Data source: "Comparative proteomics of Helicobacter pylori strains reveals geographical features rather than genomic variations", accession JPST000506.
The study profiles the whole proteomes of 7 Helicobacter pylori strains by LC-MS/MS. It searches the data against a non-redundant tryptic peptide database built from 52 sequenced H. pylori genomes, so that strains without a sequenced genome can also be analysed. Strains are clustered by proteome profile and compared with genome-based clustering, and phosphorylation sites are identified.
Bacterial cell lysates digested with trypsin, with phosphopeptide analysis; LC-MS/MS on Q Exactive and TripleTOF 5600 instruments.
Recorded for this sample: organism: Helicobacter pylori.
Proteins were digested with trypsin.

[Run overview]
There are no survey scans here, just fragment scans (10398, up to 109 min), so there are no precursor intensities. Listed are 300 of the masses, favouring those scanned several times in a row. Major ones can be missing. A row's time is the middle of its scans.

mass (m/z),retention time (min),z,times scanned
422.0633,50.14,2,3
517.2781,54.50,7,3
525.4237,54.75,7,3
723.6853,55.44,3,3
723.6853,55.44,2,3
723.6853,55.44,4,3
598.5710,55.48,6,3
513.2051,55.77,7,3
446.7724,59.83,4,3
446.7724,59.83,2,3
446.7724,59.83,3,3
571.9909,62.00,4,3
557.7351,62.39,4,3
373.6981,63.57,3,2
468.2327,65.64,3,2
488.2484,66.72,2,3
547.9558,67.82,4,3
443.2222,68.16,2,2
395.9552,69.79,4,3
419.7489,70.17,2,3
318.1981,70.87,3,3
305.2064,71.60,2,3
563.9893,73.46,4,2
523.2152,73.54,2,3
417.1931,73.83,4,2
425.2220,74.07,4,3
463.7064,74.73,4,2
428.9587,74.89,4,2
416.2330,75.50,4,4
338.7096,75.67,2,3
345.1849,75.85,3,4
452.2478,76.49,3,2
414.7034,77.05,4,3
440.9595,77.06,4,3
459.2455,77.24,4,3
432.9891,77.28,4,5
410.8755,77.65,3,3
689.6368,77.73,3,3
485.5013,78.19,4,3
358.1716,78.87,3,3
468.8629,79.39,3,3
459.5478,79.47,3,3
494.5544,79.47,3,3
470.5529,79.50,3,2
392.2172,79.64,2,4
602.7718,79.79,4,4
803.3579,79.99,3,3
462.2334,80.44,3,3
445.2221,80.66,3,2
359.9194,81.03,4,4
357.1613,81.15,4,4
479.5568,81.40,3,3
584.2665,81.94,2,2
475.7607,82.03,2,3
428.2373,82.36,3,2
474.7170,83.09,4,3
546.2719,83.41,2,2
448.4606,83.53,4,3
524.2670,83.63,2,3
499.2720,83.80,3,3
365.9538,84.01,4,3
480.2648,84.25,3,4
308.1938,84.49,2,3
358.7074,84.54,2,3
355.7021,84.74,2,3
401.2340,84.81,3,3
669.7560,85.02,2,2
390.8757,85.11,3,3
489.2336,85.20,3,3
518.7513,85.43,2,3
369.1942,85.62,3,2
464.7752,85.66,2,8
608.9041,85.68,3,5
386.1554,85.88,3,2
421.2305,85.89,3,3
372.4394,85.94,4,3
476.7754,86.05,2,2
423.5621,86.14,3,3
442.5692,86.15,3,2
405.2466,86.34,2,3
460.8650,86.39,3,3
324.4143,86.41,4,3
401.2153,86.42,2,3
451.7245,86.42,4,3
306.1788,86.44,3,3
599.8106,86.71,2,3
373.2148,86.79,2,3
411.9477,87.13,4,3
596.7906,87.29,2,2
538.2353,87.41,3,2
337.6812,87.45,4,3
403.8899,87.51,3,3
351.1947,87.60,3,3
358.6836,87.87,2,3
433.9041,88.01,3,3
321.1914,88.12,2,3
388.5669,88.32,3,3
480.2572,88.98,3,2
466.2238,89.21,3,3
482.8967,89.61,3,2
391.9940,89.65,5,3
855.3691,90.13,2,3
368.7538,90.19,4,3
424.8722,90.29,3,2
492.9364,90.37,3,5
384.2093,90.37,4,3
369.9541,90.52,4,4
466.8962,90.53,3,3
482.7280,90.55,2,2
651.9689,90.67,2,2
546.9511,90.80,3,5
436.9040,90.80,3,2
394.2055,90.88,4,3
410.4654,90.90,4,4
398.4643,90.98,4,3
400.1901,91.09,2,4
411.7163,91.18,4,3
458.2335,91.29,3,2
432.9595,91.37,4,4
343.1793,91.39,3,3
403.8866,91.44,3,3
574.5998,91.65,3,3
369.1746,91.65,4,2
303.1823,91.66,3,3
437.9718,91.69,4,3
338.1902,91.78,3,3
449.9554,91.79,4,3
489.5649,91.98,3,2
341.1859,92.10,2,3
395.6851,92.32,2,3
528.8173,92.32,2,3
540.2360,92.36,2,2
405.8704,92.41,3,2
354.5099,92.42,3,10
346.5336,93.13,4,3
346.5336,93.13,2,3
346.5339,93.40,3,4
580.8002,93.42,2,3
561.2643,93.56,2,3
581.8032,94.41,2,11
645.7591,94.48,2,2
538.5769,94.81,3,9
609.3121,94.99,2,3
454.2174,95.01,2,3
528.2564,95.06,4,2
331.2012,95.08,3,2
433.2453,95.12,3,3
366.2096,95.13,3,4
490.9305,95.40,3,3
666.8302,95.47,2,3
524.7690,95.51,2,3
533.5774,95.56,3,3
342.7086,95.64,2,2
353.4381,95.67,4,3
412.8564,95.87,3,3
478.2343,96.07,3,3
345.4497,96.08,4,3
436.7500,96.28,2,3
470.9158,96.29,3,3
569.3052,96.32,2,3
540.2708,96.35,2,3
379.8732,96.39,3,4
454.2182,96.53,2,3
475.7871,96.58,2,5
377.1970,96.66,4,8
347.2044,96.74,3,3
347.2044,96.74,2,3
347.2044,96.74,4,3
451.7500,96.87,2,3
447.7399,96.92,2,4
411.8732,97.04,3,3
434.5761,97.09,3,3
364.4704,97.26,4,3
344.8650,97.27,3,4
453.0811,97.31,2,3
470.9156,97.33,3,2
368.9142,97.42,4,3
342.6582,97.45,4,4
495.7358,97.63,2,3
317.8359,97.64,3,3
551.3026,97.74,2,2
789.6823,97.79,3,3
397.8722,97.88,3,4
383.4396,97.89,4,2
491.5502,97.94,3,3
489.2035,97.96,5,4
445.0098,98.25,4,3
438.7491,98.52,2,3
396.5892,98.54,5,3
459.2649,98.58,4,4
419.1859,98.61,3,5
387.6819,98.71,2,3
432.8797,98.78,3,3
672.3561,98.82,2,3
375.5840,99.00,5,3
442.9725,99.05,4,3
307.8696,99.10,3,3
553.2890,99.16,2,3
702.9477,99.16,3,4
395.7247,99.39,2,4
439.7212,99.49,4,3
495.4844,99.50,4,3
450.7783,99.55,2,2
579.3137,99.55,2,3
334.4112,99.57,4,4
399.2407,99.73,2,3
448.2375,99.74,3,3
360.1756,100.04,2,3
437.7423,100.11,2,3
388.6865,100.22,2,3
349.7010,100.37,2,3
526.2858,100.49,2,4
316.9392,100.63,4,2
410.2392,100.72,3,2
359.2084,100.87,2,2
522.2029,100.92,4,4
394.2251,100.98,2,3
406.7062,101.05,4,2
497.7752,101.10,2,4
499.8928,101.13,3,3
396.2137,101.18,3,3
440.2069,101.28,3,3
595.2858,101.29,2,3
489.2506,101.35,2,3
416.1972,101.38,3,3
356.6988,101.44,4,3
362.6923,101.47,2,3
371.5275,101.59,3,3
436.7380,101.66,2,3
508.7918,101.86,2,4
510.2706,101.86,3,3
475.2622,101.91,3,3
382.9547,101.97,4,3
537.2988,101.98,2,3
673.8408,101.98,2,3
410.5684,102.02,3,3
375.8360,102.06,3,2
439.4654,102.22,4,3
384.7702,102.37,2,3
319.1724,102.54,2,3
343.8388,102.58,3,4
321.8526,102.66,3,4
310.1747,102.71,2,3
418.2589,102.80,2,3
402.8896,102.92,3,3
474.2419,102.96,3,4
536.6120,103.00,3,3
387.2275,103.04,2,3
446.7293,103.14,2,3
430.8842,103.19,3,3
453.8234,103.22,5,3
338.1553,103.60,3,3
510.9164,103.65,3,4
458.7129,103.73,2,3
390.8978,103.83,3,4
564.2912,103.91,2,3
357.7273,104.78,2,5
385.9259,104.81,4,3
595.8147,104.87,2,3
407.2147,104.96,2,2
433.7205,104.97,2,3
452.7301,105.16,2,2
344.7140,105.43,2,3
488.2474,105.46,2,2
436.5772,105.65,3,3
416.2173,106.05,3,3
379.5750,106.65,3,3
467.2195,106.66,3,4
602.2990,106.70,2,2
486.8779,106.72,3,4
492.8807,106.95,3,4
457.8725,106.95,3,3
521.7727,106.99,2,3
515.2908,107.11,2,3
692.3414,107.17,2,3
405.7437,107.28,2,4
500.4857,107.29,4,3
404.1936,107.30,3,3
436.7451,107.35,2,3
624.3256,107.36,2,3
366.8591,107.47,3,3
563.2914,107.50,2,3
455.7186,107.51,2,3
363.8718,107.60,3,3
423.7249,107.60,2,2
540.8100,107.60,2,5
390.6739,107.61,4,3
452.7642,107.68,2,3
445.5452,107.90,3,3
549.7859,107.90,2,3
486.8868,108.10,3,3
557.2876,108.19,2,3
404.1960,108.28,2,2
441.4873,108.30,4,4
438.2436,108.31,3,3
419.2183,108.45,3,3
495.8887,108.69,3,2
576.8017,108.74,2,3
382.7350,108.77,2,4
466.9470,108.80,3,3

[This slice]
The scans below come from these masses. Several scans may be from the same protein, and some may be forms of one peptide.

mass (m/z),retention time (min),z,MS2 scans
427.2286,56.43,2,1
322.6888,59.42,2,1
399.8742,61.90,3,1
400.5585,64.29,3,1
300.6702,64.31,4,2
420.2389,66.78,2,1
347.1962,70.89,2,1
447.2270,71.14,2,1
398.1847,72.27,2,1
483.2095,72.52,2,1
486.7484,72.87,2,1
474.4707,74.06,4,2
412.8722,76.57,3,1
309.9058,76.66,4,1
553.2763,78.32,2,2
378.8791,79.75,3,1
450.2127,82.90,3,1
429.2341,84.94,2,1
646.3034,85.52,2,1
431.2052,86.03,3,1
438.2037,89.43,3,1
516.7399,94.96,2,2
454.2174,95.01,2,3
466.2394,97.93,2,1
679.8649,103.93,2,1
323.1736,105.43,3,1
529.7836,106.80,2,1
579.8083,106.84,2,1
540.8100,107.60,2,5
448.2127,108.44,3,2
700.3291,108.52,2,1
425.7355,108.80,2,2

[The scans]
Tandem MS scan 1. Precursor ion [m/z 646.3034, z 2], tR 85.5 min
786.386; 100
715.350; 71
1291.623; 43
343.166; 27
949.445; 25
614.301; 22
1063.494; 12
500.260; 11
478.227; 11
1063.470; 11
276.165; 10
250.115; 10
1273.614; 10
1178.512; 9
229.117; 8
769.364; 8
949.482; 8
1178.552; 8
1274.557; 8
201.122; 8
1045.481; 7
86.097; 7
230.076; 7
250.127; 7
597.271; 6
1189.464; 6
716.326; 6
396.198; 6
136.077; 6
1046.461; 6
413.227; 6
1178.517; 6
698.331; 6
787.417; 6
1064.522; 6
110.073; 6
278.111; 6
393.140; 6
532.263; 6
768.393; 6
Plausible peptides:
- LDNYATNSHTR - 99%
From: Cytotoxin associated protein A (cagA, A0A286P1A5)
What each peak is: 86.097 L/I immonium; 110.073 H immonium; 136.077 Y immonium; 201.122 a2; 229.117 b2; 230.076 int. DN; 250.115 int. NY-CO; 276.165 y2; 278.111 int. NY; 343.166 b3; 393.140 int. DNY; 396.198 y3-NH3; 413.227 y3; 500.260 y4; 597.271 y5-NH3; 614.301 y5; 698.331 y6-NH3; 715.350 y6; 769.364 y7-NH3; 786.386 y7; 949.445 y8; 1045.481 y9-H2O; 1046.461 y9-NH3; 1063.494 y9; 1178.517 y10

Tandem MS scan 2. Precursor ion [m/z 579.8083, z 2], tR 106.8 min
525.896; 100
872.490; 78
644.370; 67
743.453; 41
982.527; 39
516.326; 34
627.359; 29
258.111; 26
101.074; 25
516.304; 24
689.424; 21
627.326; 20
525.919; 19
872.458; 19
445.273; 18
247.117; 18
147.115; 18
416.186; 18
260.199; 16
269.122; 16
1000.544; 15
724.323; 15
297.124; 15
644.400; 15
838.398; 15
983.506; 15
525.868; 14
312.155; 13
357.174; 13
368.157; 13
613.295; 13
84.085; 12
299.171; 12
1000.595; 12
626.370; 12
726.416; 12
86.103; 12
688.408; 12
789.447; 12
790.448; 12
Plausible peptides:
- ASQEVQANALK - 99%
From: a variant or close relative of Periplasmic protein (HPKE_12870, A0A7G1HNW4)
What each peak is: 101.074 Q immonium; 147.115 y1; 258.111 int. QE; 260.199 y2; 269.122 b3-H2O; 299.171 int. VQA; 357.174 int. QEV; 416.186 b4; 445.273 y4; 516.304 y5; 627.359 y6-NH3; 644.370 y6; 726.416 y7-NH3; 743.453 y7; 872.490 y8; 982.527 y9-H2O; 983.506 y9-NH3; 1000.544 y9

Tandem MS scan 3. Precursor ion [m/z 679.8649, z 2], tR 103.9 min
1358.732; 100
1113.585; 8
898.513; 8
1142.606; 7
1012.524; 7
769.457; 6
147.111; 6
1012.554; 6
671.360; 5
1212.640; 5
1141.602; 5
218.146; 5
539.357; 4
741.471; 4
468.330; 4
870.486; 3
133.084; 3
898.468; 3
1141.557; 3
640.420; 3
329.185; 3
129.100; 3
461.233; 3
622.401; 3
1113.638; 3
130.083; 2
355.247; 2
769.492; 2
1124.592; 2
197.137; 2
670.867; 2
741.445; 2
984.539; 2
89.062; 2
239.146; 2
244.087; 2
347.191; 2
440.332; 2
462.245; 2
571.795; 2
Plausible peptides:
- RVVIATEENEAK - 99%
From: Bifunctional diaminohydroxyphosphoribosylaminopyrimidine deaminase/5-amino-6-(5-phosphoribosylamino)uracil reductase (HG562_07470, A0AAE7P6B4)
What each peak is: 129.100 y1-H2O; 130.083 y1-NH3; 147.111 y1; 218.146 y2; 239.146 b2-NH3; 329.185 y3-H2O; 347.191 y3; 355.247 b3; 440.332 a4; 461.233 y4; 468.330 b4; 539.357 b5; 622.401 b6-H2O; 640.420 b6; 670.867 precursor-H2O(2+); 671.360 precursor-NH3(2+); 741.471 a7; 769.457 b7; 898.513 b8; 984.539 a9; 1012.554 b9; 1113.585 a10; 1124.592 b10-NH3; 1141.602 b10; 1212.640 b11; 1358.732 precursor

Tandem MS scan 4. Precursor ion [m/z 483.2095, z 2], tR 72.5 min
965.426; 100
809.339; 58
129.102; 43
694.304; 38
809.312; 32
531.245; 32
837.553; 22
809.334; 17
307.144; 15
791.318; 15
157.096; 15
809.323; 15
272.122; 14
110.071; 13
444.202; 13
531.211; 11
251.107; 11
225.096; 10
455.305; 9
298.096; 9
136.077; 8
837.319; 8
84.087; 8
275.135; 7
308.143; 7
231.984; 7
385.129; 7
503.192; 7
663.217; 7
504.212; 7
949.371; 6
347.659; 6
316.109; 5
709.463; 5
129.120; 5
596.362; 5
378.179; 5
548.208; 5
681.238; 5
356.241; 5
Plausible peptides:
- GVDYSHC[+57.0215]K - 99%
From: 4Fe-4S binding protein (porD, G5EAS0)
What each peak is: 110.071 H immonium; 129.102 a2; 136.077 Y immonium; 157.096 b2; 272.122 b3; 307.144 y2; 308.143 y2 M+1; 347.659 y5(2+); 385.129 int. SHC[+57.0215]; 444.202 y3; 503.192 int. DYSH; 504.212 b5-H2O; 531.245 y4; 694.304 y5; 791.318 y6-H2O; 809.323 y6; 965.426 precursor

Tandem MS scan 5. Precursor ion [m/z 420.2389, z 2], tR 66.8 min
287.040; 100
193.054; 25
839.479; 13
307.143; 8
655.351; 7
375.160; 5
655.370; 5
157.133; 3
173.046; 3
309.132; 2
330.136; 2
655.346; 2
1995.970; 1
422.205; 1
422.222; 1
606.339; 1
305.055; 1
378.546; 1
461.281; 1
Plausible peptides:
- AIGHNISK - 90%
From: Aspartate--tRNA(Asp/Asn) ligase (aspS, A0A7K1P144)
What each peak is: 157.133 a2; 461.281 y4; 606.339 b6; 655.351 y6; 839.479 precursor

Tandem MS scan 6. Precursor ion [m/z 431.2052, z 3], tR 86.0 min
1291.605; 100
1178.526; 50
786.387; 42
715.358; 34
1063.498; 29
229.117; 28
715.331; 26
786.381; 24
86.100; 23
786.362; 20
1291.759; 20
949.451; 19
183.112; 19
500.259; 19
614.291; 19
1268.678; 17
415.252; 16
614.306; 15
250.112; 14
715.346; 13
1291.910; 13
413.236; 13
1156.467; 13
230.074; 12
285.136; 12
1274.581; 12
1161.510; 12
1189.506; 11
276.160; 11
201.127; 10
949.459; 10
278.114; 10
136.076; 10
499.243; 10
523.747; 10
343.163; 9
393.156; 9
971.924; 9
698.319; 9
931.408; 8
Same neutral mass as scan 1, in a different charge state. Shared peaks include scan 1's y3, y4, y5, y6, y7, y8, y9 and y10.
Plausible peptides:
- LDNYATNSHTR - 99%
From: Cytotoxin associated protein A (cagA, A0A286P1A5)
What each peak is: 86.100 a1; 136.076 Y immonium; 201.127 a2; 229.117 b2; 230.074 int. DN; 276.160 y2; 278.114 int. NY; 343.163 b3; 413.236 y3; 500.259 y4; 523.747 y9-NH3(2+); 614.306 y5; 698.319 y6-NH3; 715.346 y6; 786.387 y7; 949.451 y8; 1063.498 y9; 1161.510 y10-NH3; 1178.526 y10; 1291.605 precursor

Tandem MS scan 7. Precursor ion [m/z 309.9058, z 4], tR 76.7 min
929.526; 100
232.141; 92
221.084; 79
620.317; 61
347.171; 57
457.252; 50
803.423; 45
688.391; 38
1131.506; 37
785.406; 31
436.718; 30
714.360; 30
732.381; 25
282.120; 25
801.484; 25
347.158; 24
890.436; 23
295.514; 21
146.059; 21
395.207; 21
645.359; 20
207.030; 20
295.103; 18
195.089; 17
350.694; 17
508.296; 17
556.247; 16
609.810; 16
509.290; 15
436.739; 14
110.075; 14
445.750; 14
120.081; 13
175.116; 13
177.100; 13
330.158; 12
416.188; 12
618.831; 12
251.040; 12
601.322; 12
Plausible peptides:
- HGSLIHSASDGR - 99%
From: Metalloendopeptidase like protein (NCTC13338_01021, A0A377IRH3)
What each peak is: 110.075 a1; 175.116 y1; 195.089 b2; 232.141 y2; 282.120 b3; 347.171 y3; 395.207 b4; 416.188 y4-H2O; 436.718 b9-H2O(2+); 508.296 b5; 645.359 b6; 714.360 b7-H2O; 732.381 b7; 785.406 b8-H2O; 803.423 b8; 890.436 b9

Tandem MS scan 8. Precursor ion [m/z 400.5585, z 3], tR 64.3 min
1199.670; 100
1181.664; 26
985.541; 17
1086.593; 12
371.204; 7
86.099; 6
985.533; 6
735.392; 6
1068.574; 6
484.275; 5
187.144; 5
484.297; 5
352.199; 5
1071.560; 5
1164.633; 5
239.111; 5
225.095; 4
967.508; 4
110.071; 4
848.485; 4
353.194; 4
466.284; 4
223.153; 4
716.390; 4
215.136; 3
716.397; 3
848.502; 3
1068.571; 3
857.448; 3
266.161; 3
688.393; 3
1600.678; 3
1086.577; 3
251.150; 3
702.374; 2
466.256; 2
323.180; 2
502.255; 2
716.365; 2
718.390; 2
Plausible peptides:
- LTHINHISHK - 99%
From: Competence protein (AA973_05590, A0A024C9F8)
What each peak is: 86.099 L/I immonium; 110.071 H immonium; 187.144 a2; 215.136 b2; 266.161 y2-H2O; 352.199 b3; 353.194 y3-H2O; 371.204 y3; 466.284 y4-H2O; 484.275 y8-H2O(2+); 484.297 y4; 502.255 int. HINH; 688.393 a6; 716.390 b6; 735.392 y6; 848.485 y7; 967.508 y8-H2O; 985.533 y8; 1068.571 y9-H2O; 1086.577 y9; 1199.670 precursor

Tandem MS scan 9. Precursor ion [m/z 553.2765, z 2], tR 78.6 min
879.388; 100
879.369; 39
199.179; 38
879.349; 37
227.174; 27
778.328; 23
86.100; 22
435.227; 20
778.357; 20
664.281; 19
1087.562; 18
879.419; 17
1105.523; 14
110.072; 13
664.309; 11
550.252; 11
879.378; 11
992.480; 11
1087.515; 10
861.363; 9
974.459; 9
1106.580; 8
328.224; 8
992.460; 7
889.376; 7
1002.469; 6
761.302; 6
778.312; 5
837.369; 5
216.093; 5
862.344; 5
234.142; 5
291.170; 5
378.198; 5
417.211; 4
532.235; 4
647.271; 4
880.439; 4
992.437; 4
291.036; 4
Plausible peptides:
- LLTNNDGSGSK - 90%
- LLTNDNGSGSK - 10%
From: a variant or close relative of HopQ (hopQ, Q3KRW5)
What each peak is for the first candidate: 199.179 a2; 227.174 b2; 234.142 y2; 291.170 y3; 328.224 b3; 378.198 y4; 417.211 y5-H2O; 435.227 y5; 532.235 y6-H2O; 550.252 y6; 647.271 y7-NH3; 664.281 y7; 761.302 y8-NH3; 778.328 y8; 861.363 y9-H2O; 862.344 y9-NH3; 879.378 y9; 974.459 y10-H2O; 992.460 y10

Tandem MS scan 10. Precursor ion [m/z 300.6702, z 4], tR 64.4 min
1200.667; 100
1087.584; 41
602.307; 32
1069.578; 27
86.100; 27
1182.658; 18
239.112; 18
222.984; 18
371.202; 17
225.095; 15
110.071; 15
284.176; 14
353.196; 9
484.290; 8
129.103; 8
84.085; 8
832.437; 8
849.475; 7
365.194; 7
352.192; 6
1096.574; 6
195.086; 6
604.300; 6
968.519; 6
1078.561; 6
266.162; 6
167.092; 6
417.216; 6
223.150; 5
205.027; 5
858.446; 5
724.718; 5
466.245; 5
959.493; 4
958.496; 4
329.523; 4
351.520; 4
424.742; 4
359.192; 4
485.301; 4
The same neutral mass as scan 8, at another charge and at about the same time. Recurring here: that scan's b3, y3 and y4.
Plausible peptides:
- LTHINHISHK - 90%
From: Competence protein (AA973_05590, A0A024C9F8)
What each peak is: 86.100 a1; 110.071 H immonium; 129.103 y1-H2O; 266.162 y2-H2O; 284.176 y2; 352.192 b3; 353.196 y3-H2O; 359.192 y6-H2O(2+); 365.194 int. HIN; 371.202 y3; 424.742 y7(2+); 466.245 int. THIN; 484.290 y4; 485.301 y4 M+1; 604.300 y5-NH3; 968.519 y8-NH3; 1069.578 y9-NH3

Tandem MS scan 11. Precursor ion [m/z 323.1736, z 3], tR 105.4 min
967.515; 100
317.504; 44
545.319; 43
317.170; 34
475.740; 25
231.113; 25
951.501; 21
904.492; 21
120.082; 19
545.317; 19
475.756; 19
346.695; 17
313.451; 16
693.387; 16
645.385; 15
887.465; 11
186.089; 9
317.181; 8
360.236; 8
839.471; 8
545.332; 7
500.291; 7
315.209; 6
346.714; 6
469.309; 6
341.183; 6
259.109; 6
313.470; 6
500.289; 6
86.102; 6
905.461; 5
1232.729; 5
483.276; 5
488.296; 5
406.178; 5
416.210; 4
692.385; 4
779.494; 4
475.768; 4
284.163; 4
Plausible peptides:
- QFFGQK[+57.0215]R - 75%
- none of these - 25%
From: a variant or close relative of HopQ (hopQ, Q3KRW5), if the peptide is right
What each peak is: 120.082 F immonium; 259.109 b2-NH3; 317.170 precursor-H2O(3+); 317.504 precursor-NH3(3+); 346.695 y5(2+); 360.236 y2; 406.178 b3-NH3; 488.296 y3; 545.317 y4; 692.385 y5; 967.515 precursor

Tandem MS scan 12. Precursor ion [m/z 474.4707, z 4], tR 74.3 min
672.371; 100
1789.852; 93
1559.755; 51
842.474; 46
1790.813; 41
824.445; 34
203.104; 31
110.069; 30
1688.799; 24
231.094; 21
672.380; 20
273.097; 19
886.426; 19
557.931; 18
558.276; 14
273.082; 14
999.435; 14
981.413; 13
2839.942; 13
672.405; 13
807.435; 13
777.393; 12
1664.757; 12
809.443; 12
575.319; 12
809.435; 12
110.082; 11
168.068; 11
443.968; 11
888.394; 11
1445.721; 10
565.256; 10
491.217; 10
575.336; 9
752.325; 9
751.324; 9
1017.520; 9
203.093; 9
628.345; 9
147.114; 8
Plausible peptides:
- TENGYHAAHHPFTM[+57.0215]PK - 40%
- none of these - 60%
From: Aspartate--tRNA(Asp/Asn) ligase (aspS, A0A7K1P144), if the peptide is right
What each peak is: 110.069 H immonium; 147.114 y1; 203.104 a2; 231.094 b2; 491.217 b9(2+); 777.393 y6; 888.394 y15-H2O(2+); 981.413 b9; 1664.757 y14

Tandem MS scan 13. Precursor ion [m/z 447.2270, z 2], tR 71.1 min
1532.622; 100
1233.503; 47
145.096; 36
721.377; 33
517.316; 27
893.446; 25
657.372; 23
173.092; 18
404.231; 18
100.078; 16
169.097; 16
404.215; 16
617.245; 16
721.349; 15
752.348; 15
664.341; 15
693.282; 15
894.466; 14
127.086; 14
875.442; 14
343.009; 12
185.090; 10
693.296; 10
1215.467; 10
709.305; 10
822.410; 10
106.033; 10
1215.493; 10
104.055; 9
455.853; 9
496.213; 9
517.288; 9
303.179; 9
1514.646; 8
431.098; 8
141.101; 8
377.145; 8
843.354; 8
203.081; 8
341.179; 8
Plausible peptides:
- ATGM[+15.9949]LTQR - 99%
From: a variant or close relative of Cytotoxin associated protein A (cagA, A0A286P1A5)
What each peak is: 104.055 M immonium; 145.096 a2; 173.092 b2; 303.179 y2; 377.145 b4; 404.231 y3; 517.316 y4; 657.372 y6-CH4SO; 664.341 y5; 721.377 y6; 822.410 y7; 893.446 precursor

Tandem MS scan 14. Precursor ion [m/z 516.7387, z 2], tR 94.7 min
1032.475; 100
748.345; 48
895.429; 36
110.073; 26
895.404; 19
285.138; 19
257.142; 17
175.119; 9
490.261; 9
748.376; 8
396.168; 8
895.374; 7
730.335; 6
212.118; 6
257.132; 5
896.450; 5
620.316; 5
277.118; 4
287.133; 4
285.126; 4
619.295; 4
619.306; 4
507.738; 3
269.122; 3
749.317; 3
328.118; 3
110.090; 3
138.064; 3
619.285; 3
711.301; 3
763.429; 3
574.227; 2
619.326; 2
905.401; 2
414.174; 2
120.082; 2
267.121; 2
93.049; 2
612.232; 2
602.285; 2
Plausible peptides:
- HFEESVER - 99%
From: Peptidylprolyl isomerase (HGK51_04765, A0ABD7CCM7)
What each peak is: 110.073 H immonium; 120.082 F immonium; 175.119 y1; 257.142 a2; 267.121 b2-H2O; 277.118 int. FE; 285.138 b2; 287.133 y2-NH3; 396.168 b3-H2O; 414.174 b3; 490.261 y4; 507.738 precursor-H2O(2+); 602.285 y5-NH3; 612.232 b5-H2O; 619.306 y5; 711.301 b6-H2O; 730.335 y6-H2O; 748.345 y6; 895.404 y7; 1032.475 precursor

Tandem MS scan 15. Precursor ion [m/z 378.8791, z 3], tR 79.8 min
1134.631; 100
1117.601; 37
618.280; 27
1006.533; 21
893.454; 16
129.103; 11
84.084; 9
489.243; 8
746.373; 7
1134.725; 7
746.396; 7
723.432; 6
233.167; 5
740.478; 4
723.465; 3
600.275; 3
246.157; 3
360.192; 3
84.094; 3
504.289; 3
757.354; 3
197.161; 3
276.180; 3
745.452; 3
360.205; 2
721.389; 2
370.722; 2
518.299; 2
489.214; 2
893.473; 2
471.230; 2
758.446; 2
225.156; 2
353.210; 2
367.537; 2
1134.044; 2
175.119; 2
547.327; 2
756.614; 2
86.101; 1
Plausible peptides:
- KLFKEENAR - 99%
From: Bifunctional DNA-directed RNA polymerase subunit beta-beta' (rpoBC, O25806)
What each peak is: 84.084 K-NH3 immonium; 175.119 y1; 225.156 b2-NH3; 246.157 y2; 360.205 y3; 471.230 y4-H2O; 489.243 y4; 518.299 int. LFKE; 600.275 y5-H2O; 618.280 y5; 746.373 y6; 893.454 y7; 1006.533 y8; 1134.631 precursor

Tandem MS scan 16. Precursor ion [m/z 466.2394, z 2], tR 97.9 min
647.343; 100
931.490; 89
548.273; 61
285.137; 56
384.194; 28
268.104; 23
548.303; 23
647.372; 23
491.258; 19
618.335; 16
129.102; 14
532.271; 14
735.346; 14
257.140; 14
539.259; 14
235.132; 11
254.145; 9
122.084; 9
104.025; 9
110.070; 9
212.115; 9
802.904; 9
Plausible peptides:
- FHVGGTASR - 85%
- none of these - 15%
From: Bifunctional DNA-directed RNA polymerase subunit beta-beta' (rpoBC, O25806)
What each peak is: 110.070 H immonium; 212.115 b4-H2O(2+); 257.140 a2; 285.137 b2; 384.194 b3; 491.258 y5; 548.273 y6; 647.343 y7

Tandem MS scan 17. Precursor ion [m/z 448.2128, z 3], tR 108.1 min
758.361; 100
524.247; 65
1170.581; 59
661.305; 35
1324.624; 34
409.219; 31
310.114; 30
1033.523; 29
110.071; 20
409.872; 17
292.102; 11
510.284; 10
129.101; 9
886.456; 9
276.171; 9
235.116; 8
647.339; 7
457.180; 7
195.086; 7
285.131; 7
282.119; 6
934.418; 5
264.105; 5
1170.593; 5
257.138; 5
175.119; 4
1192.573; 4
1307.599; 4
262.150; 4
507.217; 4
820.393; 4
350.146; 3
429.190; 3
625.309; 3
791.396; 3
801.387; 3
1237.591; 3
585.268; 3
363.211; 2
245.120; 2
Plausible peptides:
- DGHFKPHDFSR - 99%
From: Alcohol dehydrogenase (BIZ48_05780, A0A1Q9J8M6)
What each peak is: 110.071 H immonium; 175.119 y1; 195.086 int. GH; 235.116 int. PH; 257.138 int. HF-CO; 262.150 y2; 276.171 int. FK; 282.119 a3; 285.131 int. HF; 292.102 b3-H2O; 310.114 b3; 350.146 int. PHD; 363.211 int. KPH; 409.219 y3; 409.872 y10(3+); 429.190 a4; 457.180 b4; 507.217 y4-NH3; 510.284 int. HFKP; 524.247 y4; 661.305 y5; 758.361 y6; 801.387 b7-H2O; 886.456 y7; 934.418 b8; 1033.523 y8; 1170.581 y9

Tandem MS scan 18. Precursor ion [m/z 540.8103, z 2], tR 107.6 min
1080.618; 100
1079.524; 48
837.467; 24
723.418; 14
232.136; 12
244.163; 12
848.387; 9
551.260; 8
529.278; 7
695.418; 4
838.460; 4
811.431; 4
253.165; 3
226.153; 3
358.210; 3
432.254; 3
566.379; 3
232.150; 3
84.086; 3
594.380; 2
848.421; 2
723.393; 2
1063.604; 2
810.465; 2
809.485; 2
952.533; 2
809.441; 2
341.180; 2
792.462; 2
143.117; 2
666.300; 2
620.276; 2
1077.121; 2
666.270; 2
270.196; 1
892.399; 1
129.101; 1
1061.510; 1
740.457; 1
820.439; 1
Plausible peptides:
- LRGPGLENPK - 90%
From: Aspartate--tRNA(Asp/Asn) ligase (aspS, A0A7K1P144)
What each peak is: 129.101 y1-H2O; 226.153 y2-H2O; 232.136 b5-H2O(2+); 244.163 y2; 253.165 b2-NH3; 270.196 b2; 341.180 y3-NH3; 358.210 y3; 566.379 a6; 594.380 b6; 695.418 a7; 723.418 b7; 811.431 y8; 820.439 b8-NH3; 837.467 b8; 838.460 b8 M+1; 1080.618 precursor

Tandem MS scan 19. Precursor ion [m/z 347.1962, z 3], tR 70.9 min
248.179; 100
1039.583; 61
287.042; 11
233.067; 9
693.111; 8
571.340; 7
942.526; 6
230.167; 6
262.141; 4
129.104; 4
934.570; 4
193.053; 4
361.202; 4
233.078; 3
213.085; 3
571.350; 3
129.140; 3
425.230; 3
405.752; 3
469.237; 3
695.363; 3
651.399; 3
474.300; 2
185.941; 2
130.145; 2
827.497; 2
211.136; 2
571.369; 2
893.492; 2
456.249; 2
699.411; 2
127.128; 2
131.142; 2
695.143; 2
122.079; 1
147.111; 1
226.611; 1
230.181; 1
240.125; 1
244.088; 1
Plausible peptides:
- PDQKPIVDK - 90%
From: Cytotoxin associated protein A (cagA, A0A286P1A5)
What each peak is: 129.104 y1-H2O; 147.111 y1; 213.085 b2; 226.611 b4-NH3(2+); 262.141 y2; 361.202 y3; 405.752 y7-NH3(2+); 469.237 b4; 474.300 y4; 571.350 y5; 827.497 y7; 893.492 b8; 942.526 y8; 1039.583 precursor

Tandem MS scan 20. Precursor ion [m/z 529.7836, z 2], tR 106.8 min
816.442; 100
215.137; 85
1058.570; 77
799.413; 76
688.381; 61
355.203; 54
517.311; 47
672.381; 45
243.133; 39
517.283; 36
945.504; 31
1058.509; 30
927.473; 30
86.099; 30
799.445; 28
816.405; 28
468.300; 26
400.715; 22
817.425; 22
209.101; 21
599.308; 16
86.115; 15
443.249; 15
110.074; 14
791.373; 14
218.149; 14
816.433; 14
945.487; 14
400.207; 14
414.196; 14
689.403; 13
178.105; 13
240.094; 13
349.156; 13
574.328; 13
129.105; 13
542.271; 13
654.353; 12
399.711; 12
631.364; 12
Plausible peptides:
- IEQGYIHAK - 99%
From: UDP-N-acetylglucosamine 1-carboxyvinyltransferase (murA, P56189)
What each peak is: 86.099 L/I immonium; 110.074 H immonium; 129.105 y1-H2O; 209.101 int. HA; 215.137 a2; 218.149 y2; 243.133 b2; 349.156 int. QGY; 355.203 y3; 400.207 y7-NH3(2+); 468.300 y4; 631.364 y5; 688.381 y6; 799.413 y7-NH3; 816.433 y7; 927.473 y8-H2O; 945.487 y8; 1058.570 precursor

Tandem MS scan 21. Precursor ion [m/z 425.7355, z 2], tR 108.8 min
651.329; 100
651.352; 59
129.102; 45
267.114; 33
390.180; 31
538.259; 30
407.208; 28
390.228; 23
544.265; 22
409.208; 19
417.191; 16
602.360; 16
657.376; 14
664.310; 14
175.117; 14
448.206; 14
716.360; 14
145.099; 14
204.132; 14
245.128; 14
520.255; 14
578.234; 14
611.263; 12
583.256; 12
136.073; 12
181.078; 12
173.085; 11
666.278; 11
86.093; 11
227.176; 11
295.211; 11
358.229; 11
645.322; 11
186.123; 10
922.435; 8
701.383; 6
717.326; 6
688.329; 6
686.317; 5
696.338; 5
Plausible peptides:
- AKIEFDK - 90%
From: Periplasmic protein (HPKE_12870, A0A7G1HNW4)
What each peak is: 129.102 y1-H2O; 295.211 b3-H2O; 390.228 y6(2+); 409.208 y3; 520.255 y4-H2O; 538.259 y4; 651.329 y5

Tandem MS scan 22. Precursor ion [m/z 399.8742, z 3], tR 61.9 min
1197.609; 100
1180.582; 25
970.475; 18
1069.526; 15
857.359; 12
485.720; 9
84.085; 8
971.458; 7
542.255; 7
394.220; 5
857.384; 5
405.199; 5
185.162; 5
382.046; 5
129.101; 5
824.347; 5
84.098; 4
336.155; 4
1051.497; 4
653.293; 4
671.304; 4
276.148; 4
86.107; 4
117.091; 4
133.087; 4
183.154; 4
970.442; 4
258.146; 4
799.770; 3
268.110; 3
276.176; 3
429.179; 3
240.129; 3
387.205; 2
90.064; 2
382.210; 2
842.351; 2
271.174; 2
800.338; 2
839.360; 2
Plausible peptides:
- KVLGEEHEEK - 99%
From: Bifunctional DNA-directed RNA polymerase subunit beta-beta' (rpoBC, O25806)
What each peak is: 129.101 y1-H2O; 258.146 y2-H2O; 276.148 y2; 336.155 y5(2+); 405.199 y3; 429.179 y7(2+); 485.720 y8(2+); 542.255 y4; 653.293 y5-H2O; 671.304 y5; 800.338 y6; 839.360 y7-H2O; 857.359 y7; 970.442 y8; 1051.497 b9; 1069.526 y9; 1197.609 precursor

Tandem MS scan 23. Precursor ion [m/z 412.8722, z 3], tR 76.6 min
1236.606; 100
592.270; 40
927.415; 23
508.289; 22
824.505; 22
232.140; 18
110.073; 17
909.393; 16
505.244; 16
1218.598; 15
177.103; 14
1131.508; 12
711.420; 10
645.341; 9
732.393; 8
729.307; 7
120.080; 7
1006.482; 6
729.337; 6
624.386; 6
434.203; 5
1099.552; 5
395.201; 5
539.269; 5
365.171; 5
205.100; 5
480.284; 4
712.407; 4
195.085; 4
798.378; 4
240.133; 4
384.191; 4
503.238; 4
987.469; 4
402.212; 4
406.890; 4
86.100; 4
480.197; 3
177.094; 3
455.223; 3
The same neutral mass as scan 7, at another charge and at about the same time. The peaks in common include that scan's b2, b4, b5, b7 and y2.
Plausible peptides:
- HGSLIHSASDGR - 99%
From: Metalloendopeptidase like protein (NCTC13338_01021, A0A377IRH3)
What each peak is: 110.073 H immonium; 195.085 b2; 232.140 y2; 365.171 y7(2+); 395.201 b4; 402.212 b8(2+); 434.203 y4; 503.238 b10(2+); 505.244 y5; 508.289 b5; 592.270 y6; 645.341 b6; 729.337 y7; 732.393 b7; 987.469 b10-H2O; 1099.552 y11; 1236.606 precursor

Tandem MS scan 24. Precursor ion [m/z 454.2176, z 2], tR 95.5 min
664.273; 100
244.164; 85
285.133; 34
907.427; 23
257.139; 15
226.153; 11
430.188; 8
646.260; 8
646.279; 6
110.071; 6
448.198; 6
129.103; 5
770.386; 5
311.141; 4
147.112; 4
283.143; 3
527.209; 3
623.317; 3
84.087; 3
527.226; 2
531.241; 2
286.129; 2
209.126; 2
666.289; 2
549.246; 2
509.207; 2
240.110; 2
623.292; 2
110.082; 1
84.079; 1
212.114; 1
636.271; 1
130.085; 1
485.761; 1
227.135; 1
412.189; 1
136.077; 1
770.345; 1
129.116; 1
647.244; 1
Plausible peptides:
- HFYTDPK - 99%
From: Alcohol dehydrogenase (BIZ48_05780, A0A1Q9J8M6)
What each peak is: 84.079 K-NH3 immonium; 110.071 H immonium; 129.103 y1-H2O; 130.085 y1-NH3; 136.077 Y immonium; 147.112 y1; 226.153 y2-H2O; 227.135 y2-NH3; 244.164 y2; 257.139 a2; 283.143 int. FY-CO; 285.133 b2; 311.141 int. FY; 412.189 int. FYT; 430.188 b3-H2O; 448.198 b3; 527.209 int. FYTD; 531.241 b4-H2O; 549.246 b4; 623.292 y5; 636.271 a5; 646.260 b5-H2O; 664.273 b5; 770.386 y6; 907.427 precursor

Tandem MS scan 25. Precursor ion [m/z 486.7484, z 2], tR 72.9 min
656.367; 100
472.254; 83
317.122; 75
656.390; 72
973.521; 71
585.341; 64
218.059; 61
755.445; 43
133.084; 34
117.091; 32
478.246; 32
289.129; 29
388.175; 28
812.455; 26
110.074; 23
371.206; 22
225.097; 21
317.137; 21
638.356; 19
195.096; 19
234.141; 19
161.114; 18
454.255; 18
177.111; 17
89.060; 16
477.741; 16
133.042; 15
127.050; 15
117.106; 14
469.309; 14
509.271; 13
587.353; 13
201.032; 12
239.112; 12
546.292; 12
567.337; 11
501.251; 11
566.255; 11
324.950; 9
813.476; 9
Plausible peptides:
- C[+57.0215]GVAITHSK - 99%
From: Bifunctional DNA-directed RNA polymerase subunit beta-beta' (rpoBC, O25806)
What each peak is: 110.074 H immonium; 133.042 a1; 218.059 b2; 225.097 int. HS; 234.141 y2; 239.112 int. TH; 289.129 a3; 317.122 b3; 371.206 y3; 388.175 b4; 454.255 y4-H2O; 472.254 y4; 477.741 precursor-H2O(2+); 478.246 precursor-NH3(2+); 501.251 b5; 567.337 y5-H2O; 585.341 y5; 638.356 y6-H2O; 656.367 y6; 755.445 y7; 812.455 y8

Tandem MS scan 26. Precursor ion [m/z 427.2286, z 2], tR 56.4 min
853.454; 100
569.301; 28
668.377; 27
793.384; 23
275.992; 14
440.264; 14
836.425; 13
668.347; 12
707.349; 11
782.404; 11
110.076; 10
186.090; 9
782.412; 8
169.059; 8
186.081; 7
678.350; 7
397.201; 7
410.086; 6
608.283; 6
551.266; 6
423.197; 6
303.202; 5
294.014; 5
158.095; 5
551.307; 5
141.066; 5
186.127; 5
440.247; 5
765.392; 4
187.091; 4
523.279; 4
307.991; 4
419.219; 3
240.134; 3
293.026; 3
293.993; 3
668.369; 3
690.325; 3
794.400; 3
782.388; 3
Plausible peptides:
- ANVEHGVK - 99%
From: Cytotoxin associated protein A (cagA, A0A286P1A5)
What each peak is: 158.095 a2; 169.059 b2-NH3; 186.090 b2; 303.202 y3; 423.197 int. VEHG; 440.264 y4; 551.266 b5; 551.307 y5-H2O; 569.301 y5; 608.283 b6; 668.369 y6; 690.325 b7-NH3; 707.349 b7; 765.392 y7-NH3; 782.412 y7; 853.454 precursor

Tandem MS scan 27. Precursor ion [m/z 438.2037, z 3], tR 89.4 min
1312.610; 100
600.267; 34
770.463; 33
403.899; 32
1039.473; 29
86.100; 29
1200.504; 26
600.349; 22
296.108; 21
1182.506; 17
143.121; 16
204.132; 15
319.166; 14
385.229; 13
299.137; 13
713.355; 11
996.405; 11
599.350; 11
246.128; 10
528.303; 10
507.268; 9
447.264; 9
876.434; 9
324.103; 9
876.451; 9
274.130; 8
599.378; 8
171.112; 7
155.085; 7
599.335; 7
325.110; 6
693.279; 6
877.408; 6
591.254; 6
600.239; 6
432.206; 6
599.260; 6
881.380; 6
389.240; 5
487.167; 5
Plausible peptides:
- IC[+57.0215]YYEHKDGK - 99%
From: Sodium:calcium antiporter (HGK51_00605, A0ABD7CBC3) (or a close relative)
What each peak is: 86.100 L/I immonium; 204.132 y2; 246.128 a2; 274.130 b2; 319.166 y3; 432.206 precursor-H2O(3+); 447.264 y4; 487.167 int. C[+57.0215]YY; 591.254 y9-H2O(2+); 600.239 b4; 600.267 y9(2+); 713.355 y6; 876.434 y7; 1039.473 y8; 1182.506 y9-NH3; 1312.610 precursor

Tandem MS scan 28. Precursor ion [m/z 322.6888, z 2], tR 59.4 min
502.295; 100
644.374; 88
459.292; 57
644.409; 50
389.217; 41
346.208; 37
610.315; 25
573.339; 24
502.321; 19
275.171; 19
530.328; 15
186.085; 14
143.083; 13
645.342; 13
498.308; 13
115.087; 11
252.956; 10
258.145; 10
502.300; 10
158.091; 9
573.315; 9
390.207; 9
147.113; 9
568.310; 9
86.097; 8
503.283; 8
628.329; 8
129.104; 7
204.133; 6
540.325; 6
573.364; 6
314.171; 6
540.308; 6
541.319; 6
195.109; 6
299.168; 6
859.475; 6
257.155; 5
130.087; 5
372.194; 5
Plausible peptides:
- AAINAGK - 99%
From: Acetyl-CoA C-acetyltransferase (HGK51_03365, A0ABD7CD11)
What each peak is: 86.097 L/I immonium; 115.087 a2; 129.104 y1-H2O; 130.087 y1-NH3; 143.083 b2; 147.113 y1; 195.109 y4(2+); 204.133 y2; 258.145 y3-NH3; 275.171 y3; 299.168 int. AIN; 314.171 precursor-NH3(2+); 372.194 y4-NH3; 389.217 y4; 502.300 y5; 573.339 y6; 644.374 precursor

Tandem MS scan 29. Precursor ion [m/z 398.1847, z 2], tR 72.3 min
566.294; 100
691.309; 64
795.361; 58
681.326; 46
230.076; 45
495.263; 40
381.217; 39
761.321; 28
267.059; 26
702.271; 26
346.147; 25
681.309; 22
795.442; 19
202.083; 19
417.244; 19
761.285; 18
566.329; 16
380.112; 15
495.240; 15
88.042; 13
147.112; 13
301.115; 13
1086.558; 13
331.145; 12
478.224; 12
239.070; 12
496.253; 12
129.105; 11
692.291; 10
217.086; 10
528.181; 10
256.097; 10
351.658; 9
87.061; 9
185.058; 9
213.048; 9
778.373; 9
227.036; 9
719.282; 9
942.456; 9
Plausible peptides:
- NDANSFK - 99%
From: a variant or close relative of Putative outer membrane protein CagF (cagF, Q8G8Z2)
What each peak is: 88.042 D immonium; 129.105 y1-H2O; 147.112 y1; 202.083 a2; 213.048 b2-NH3; 230.076 b2; 301.115 b3; 381.217 y3; 478.224 y4-NH3; 495.263 y4; 566.294 y5; 681.326 y6; 795.361 precursor

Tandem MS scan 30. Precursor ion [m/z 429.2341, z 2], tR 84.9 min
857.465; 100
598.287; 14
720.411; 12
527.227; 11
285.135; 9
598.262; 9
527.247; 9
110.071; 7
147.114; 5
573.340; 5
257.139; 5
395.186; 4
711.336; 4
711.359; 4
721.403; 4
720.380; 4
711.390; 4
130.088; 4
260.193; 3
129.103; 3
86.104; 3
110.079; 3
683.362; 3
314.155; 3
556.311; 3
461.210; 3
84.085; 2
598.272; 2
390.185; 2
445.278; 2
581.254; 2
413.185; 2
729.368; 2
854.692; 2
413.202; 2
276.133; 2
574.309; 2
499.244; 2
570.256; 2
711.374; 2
Plausible peptides:
- HFQNALK - 99%
From: Lipase (B0X69_02455, A0A4Y4X1Q0)
What each peak is: 110.071 H immonium; 129.103 y1-H2O; 130.088 y1-NH3; 147.114 y1; 257.139 a2; 260.193 y2; 285.135 b2; 395.186 b3-H2O; 413.185 b3; 445.278 y4; 461.210 int. FQNA; 499.244 a4; 527.227 b4; 556.311 y5-NH3; 573.340 y5; 581.254 b5-NH3; 598.272 b5; 683.362 a6; 711.359 b6; 720.411 y6; 721.403 y6 M+1; 857.465 precursor

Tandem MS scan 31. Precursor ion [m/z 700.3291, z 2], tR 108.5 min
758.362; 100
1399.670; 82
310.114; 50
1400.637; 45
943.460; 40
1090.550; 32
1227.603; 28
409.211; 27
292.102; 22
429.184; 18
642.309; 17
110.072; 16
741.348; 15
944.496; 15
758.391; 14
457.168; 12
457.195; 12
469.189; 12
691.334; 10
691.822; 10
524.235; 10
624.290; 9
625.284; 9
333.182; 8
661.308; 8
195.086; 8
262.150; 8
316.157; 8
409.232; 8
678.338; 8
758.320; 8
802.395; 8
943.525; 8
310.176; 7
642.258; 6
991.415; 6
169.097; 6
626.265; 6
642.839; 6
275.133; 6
Relative to scan 17, this peptide measures about 57.03 Da heavier. The peaks in common include scan 17's b3, y2, y3, y4, y5 and y6. Shifted by that mass: that scan's y8 to 1090.550, y9 to 1227.603.
Plausible peptides:
- DGHFK[+57.0215]PHDFSR - 90%
From: Alcohol dehydrogenase (BIZ48_05780, A0A1Q9J8M6)
What each peak is: 110.072 H immonium; 195.086 int. GH; 262.150 y2; 292.102 b3-H2O; 310.114 b3; 409.211 y3; 429.184 a4; 457.195 b4; 524.235 y4; 624.290 b5-H2O; 625.284 b5-NH3; 642.309 b5; 642.839 y10(2+); 661.308 y5; 691.334 precursor-H2O(2+); 691.822 precursor-NH3(2+); 741.348 y6-NH3; 758.362 y6; 943.460 y7; 991.415 b8; 1090.550 y8; 1227.603 y9; 1399.670 precursor

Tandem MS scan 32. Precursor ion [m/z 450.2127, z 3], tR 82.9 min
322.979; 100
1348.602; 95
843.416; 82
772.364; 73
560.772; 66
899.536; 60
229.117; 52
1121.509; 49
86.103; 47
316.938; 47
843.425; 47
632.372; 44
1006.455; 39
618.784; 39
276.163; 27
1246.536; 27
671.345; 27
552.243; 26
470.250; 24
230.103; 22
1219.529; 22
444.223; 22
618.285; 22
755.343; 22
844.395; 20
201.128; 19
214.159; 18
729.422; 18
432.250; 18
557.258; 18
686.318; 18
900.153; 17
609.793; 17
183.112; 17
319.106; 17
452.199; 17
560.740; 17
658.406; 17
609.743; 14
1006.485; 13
Against scan 6, the neutral mass is about 57.02 Da heavier. The peaks in common include that scan's b2 and y2. Moved by the same mass: that scan's y3 to 470.250, y5 to 671.345, y6 to 772.364, y7 to 843.416, y8 to 1006.455.
Plausible peptides:
- LDNYATNSH[+57.0215]TR - 90%
From: Cytotoxin associated protein A (cagA, A0A286P1A5)
What each peak is: 201.128 a2; 229.117 b2; 276.163 y2; 444.223 precursor-H2O(3+); 470.250 y3; 552.243 y9-NH3(2+); 557.258 y4; 560.772 y9(2+); 609.743 y10-NH3(2+); 618.285 y10(2+); 671.345 y5; 755.343 y6-NH3; 772.364 y6; 843.416 y7; 1006.455 y8

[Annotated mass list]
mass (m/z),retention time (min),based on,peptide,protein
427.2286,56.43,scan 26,ANVEHGVK,cagA
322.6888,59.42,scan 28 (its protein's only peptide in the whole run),AAINAGK,Acetyl-CoA C-acetyltransferase (A0ABD7CD11) (rests on one peptide)
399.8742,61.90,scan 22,KVLGEEHEEK,rpoBC
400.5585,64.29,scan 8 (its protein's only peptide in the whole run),LTHINHISHK,Competence protein (A0A024C9F8) (rests on one peptide)
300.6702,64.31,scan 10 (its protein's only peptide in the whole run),LTHINHISHK,Competence protein (A0A024C9F8) (rests on one peptide)
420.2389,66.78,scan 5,AIGHNISK,aspS
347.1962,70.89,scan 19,PDQKPIVDK,cagA
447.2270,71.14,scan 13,ATGM[+15.9949]LTQR,a variant or close relative of cagA
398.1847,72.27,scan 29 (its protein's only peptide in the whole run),NDANSFK,a variant or close relative of cagF (rests on one peptide)
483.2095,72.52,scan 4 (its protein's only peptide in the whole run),GVDYSHC[+57.0215]K,porD (rests on one peptide)
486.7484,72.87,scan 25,C[+57.0215]GVAITHSK,rpoBC
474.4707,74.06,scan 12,TENGYHAAHHPFTM[+57.0215]PK (only a guess),"aspS, if the peptide is right"
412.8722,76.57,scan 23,HGSLIHSASDGR,Metalloendopeptidase like protein (A0A377IRH3)
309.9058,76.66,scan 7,HGSLIHSASDGR,Metalloendopeptidase like protein (A0A377IRH3)
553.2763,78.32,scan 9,LLTNNDGSGSK,a variant or close relative of hopQ
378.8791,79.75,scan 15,KLFKEENAR,rpoBC
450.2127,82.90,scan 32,LDNYATNSH[+57.0215]TR,cagA
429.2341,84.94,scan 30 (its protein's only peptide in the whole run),HFQNALK,Lipase (A0A4Y4X1Q0) (rests on one peptide)
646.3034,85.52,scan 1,LDNYATNSHTR,cagA
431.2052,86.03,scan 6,LDNYATNSHTR,cagA
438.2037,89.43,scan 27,IC[+57.0215]YYEHKDGK,Sodium:calcium antiporter (A0ABD7CBC3) (or a close relative)
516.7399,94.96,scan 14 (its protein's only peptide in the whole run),HFEESVER,Peptidylprolyl isomerase (A0ABD7CCM7) (rests on one peptide)
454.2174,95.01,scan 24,HFYTDPK,Alcohol dehydrogenase (A0A1Q9J8M6)
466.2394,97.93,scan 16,FHVGGTASR,rpoBC
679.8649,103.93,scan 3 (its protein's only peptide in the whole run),RVVIATEENEAK,Bifunctional diaminohydroxyphosphoribosylaminopyrimidine deaminase/5-amino-6-(5-phosphoribosylamino)uracil reductase (A0AAE7P6B4) (rests on one peptide)
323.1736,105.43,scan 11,QFFGQK[+57.0215]R (uncertain),"a variant or close relative of hopQ, if the peptide is right"
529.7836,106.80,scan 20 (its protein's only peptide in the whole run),IEQGYIHAK,murA (rests on one peptide)
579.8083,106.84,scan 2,ASQEVQANALK,a variant or close relative of Periplasmic protein (A0A7G1HNW4)
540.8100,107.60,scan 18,LRGPGLENPK,aspS
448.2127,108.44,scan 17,DGHFKPHDFSR,Alcohol dehydrogenase (A0A1Q9J8M6)
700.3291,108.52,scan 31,DGHFK[+57.0215]PHDFSR,Alcohol dehydrogenase (A0A1Q9J8M6)
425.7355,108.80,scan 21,AKIEFDK,Periplasmic protein (A0A7G1HNW4)

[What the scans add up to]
- Scans 1, 6, 13, 19, 26 and 32: 4 peptides of Cytotoxin associated protein A (cagA, A0A286P1A5) or of its close relatives.
- Scans 2 and 21: 2 peptides of Periplasmic protein (HPKE_12870, A0A7G1HNW4) or of its close relatives.
- Scans 5 and 18: 2 peptides of Aspartate--tRNA(Asp/Asn) ligase (aspS, A0A7K1P144). These scans cover residues 76-85 and 258-265 of its 577 residues. Scan 12 may belong here too.
- Scans 15, 16, 22 and 25: 4 peptides of Bifunctional DNA-directed RNA polymerase subunit beta-beta' (rpoBC, O25806). These scans cover residues 1051-1060, 1468-1476, 2300-2308 and 2793-2801 of its 2890 residues.
- Scans 17, 24 and 31: 2 peptides of Alcohol dehydrogenase (BIZ48_05780, A0A1Q9J8M6). These scans cover residues 14-24 and 223-229 of its 348 residues.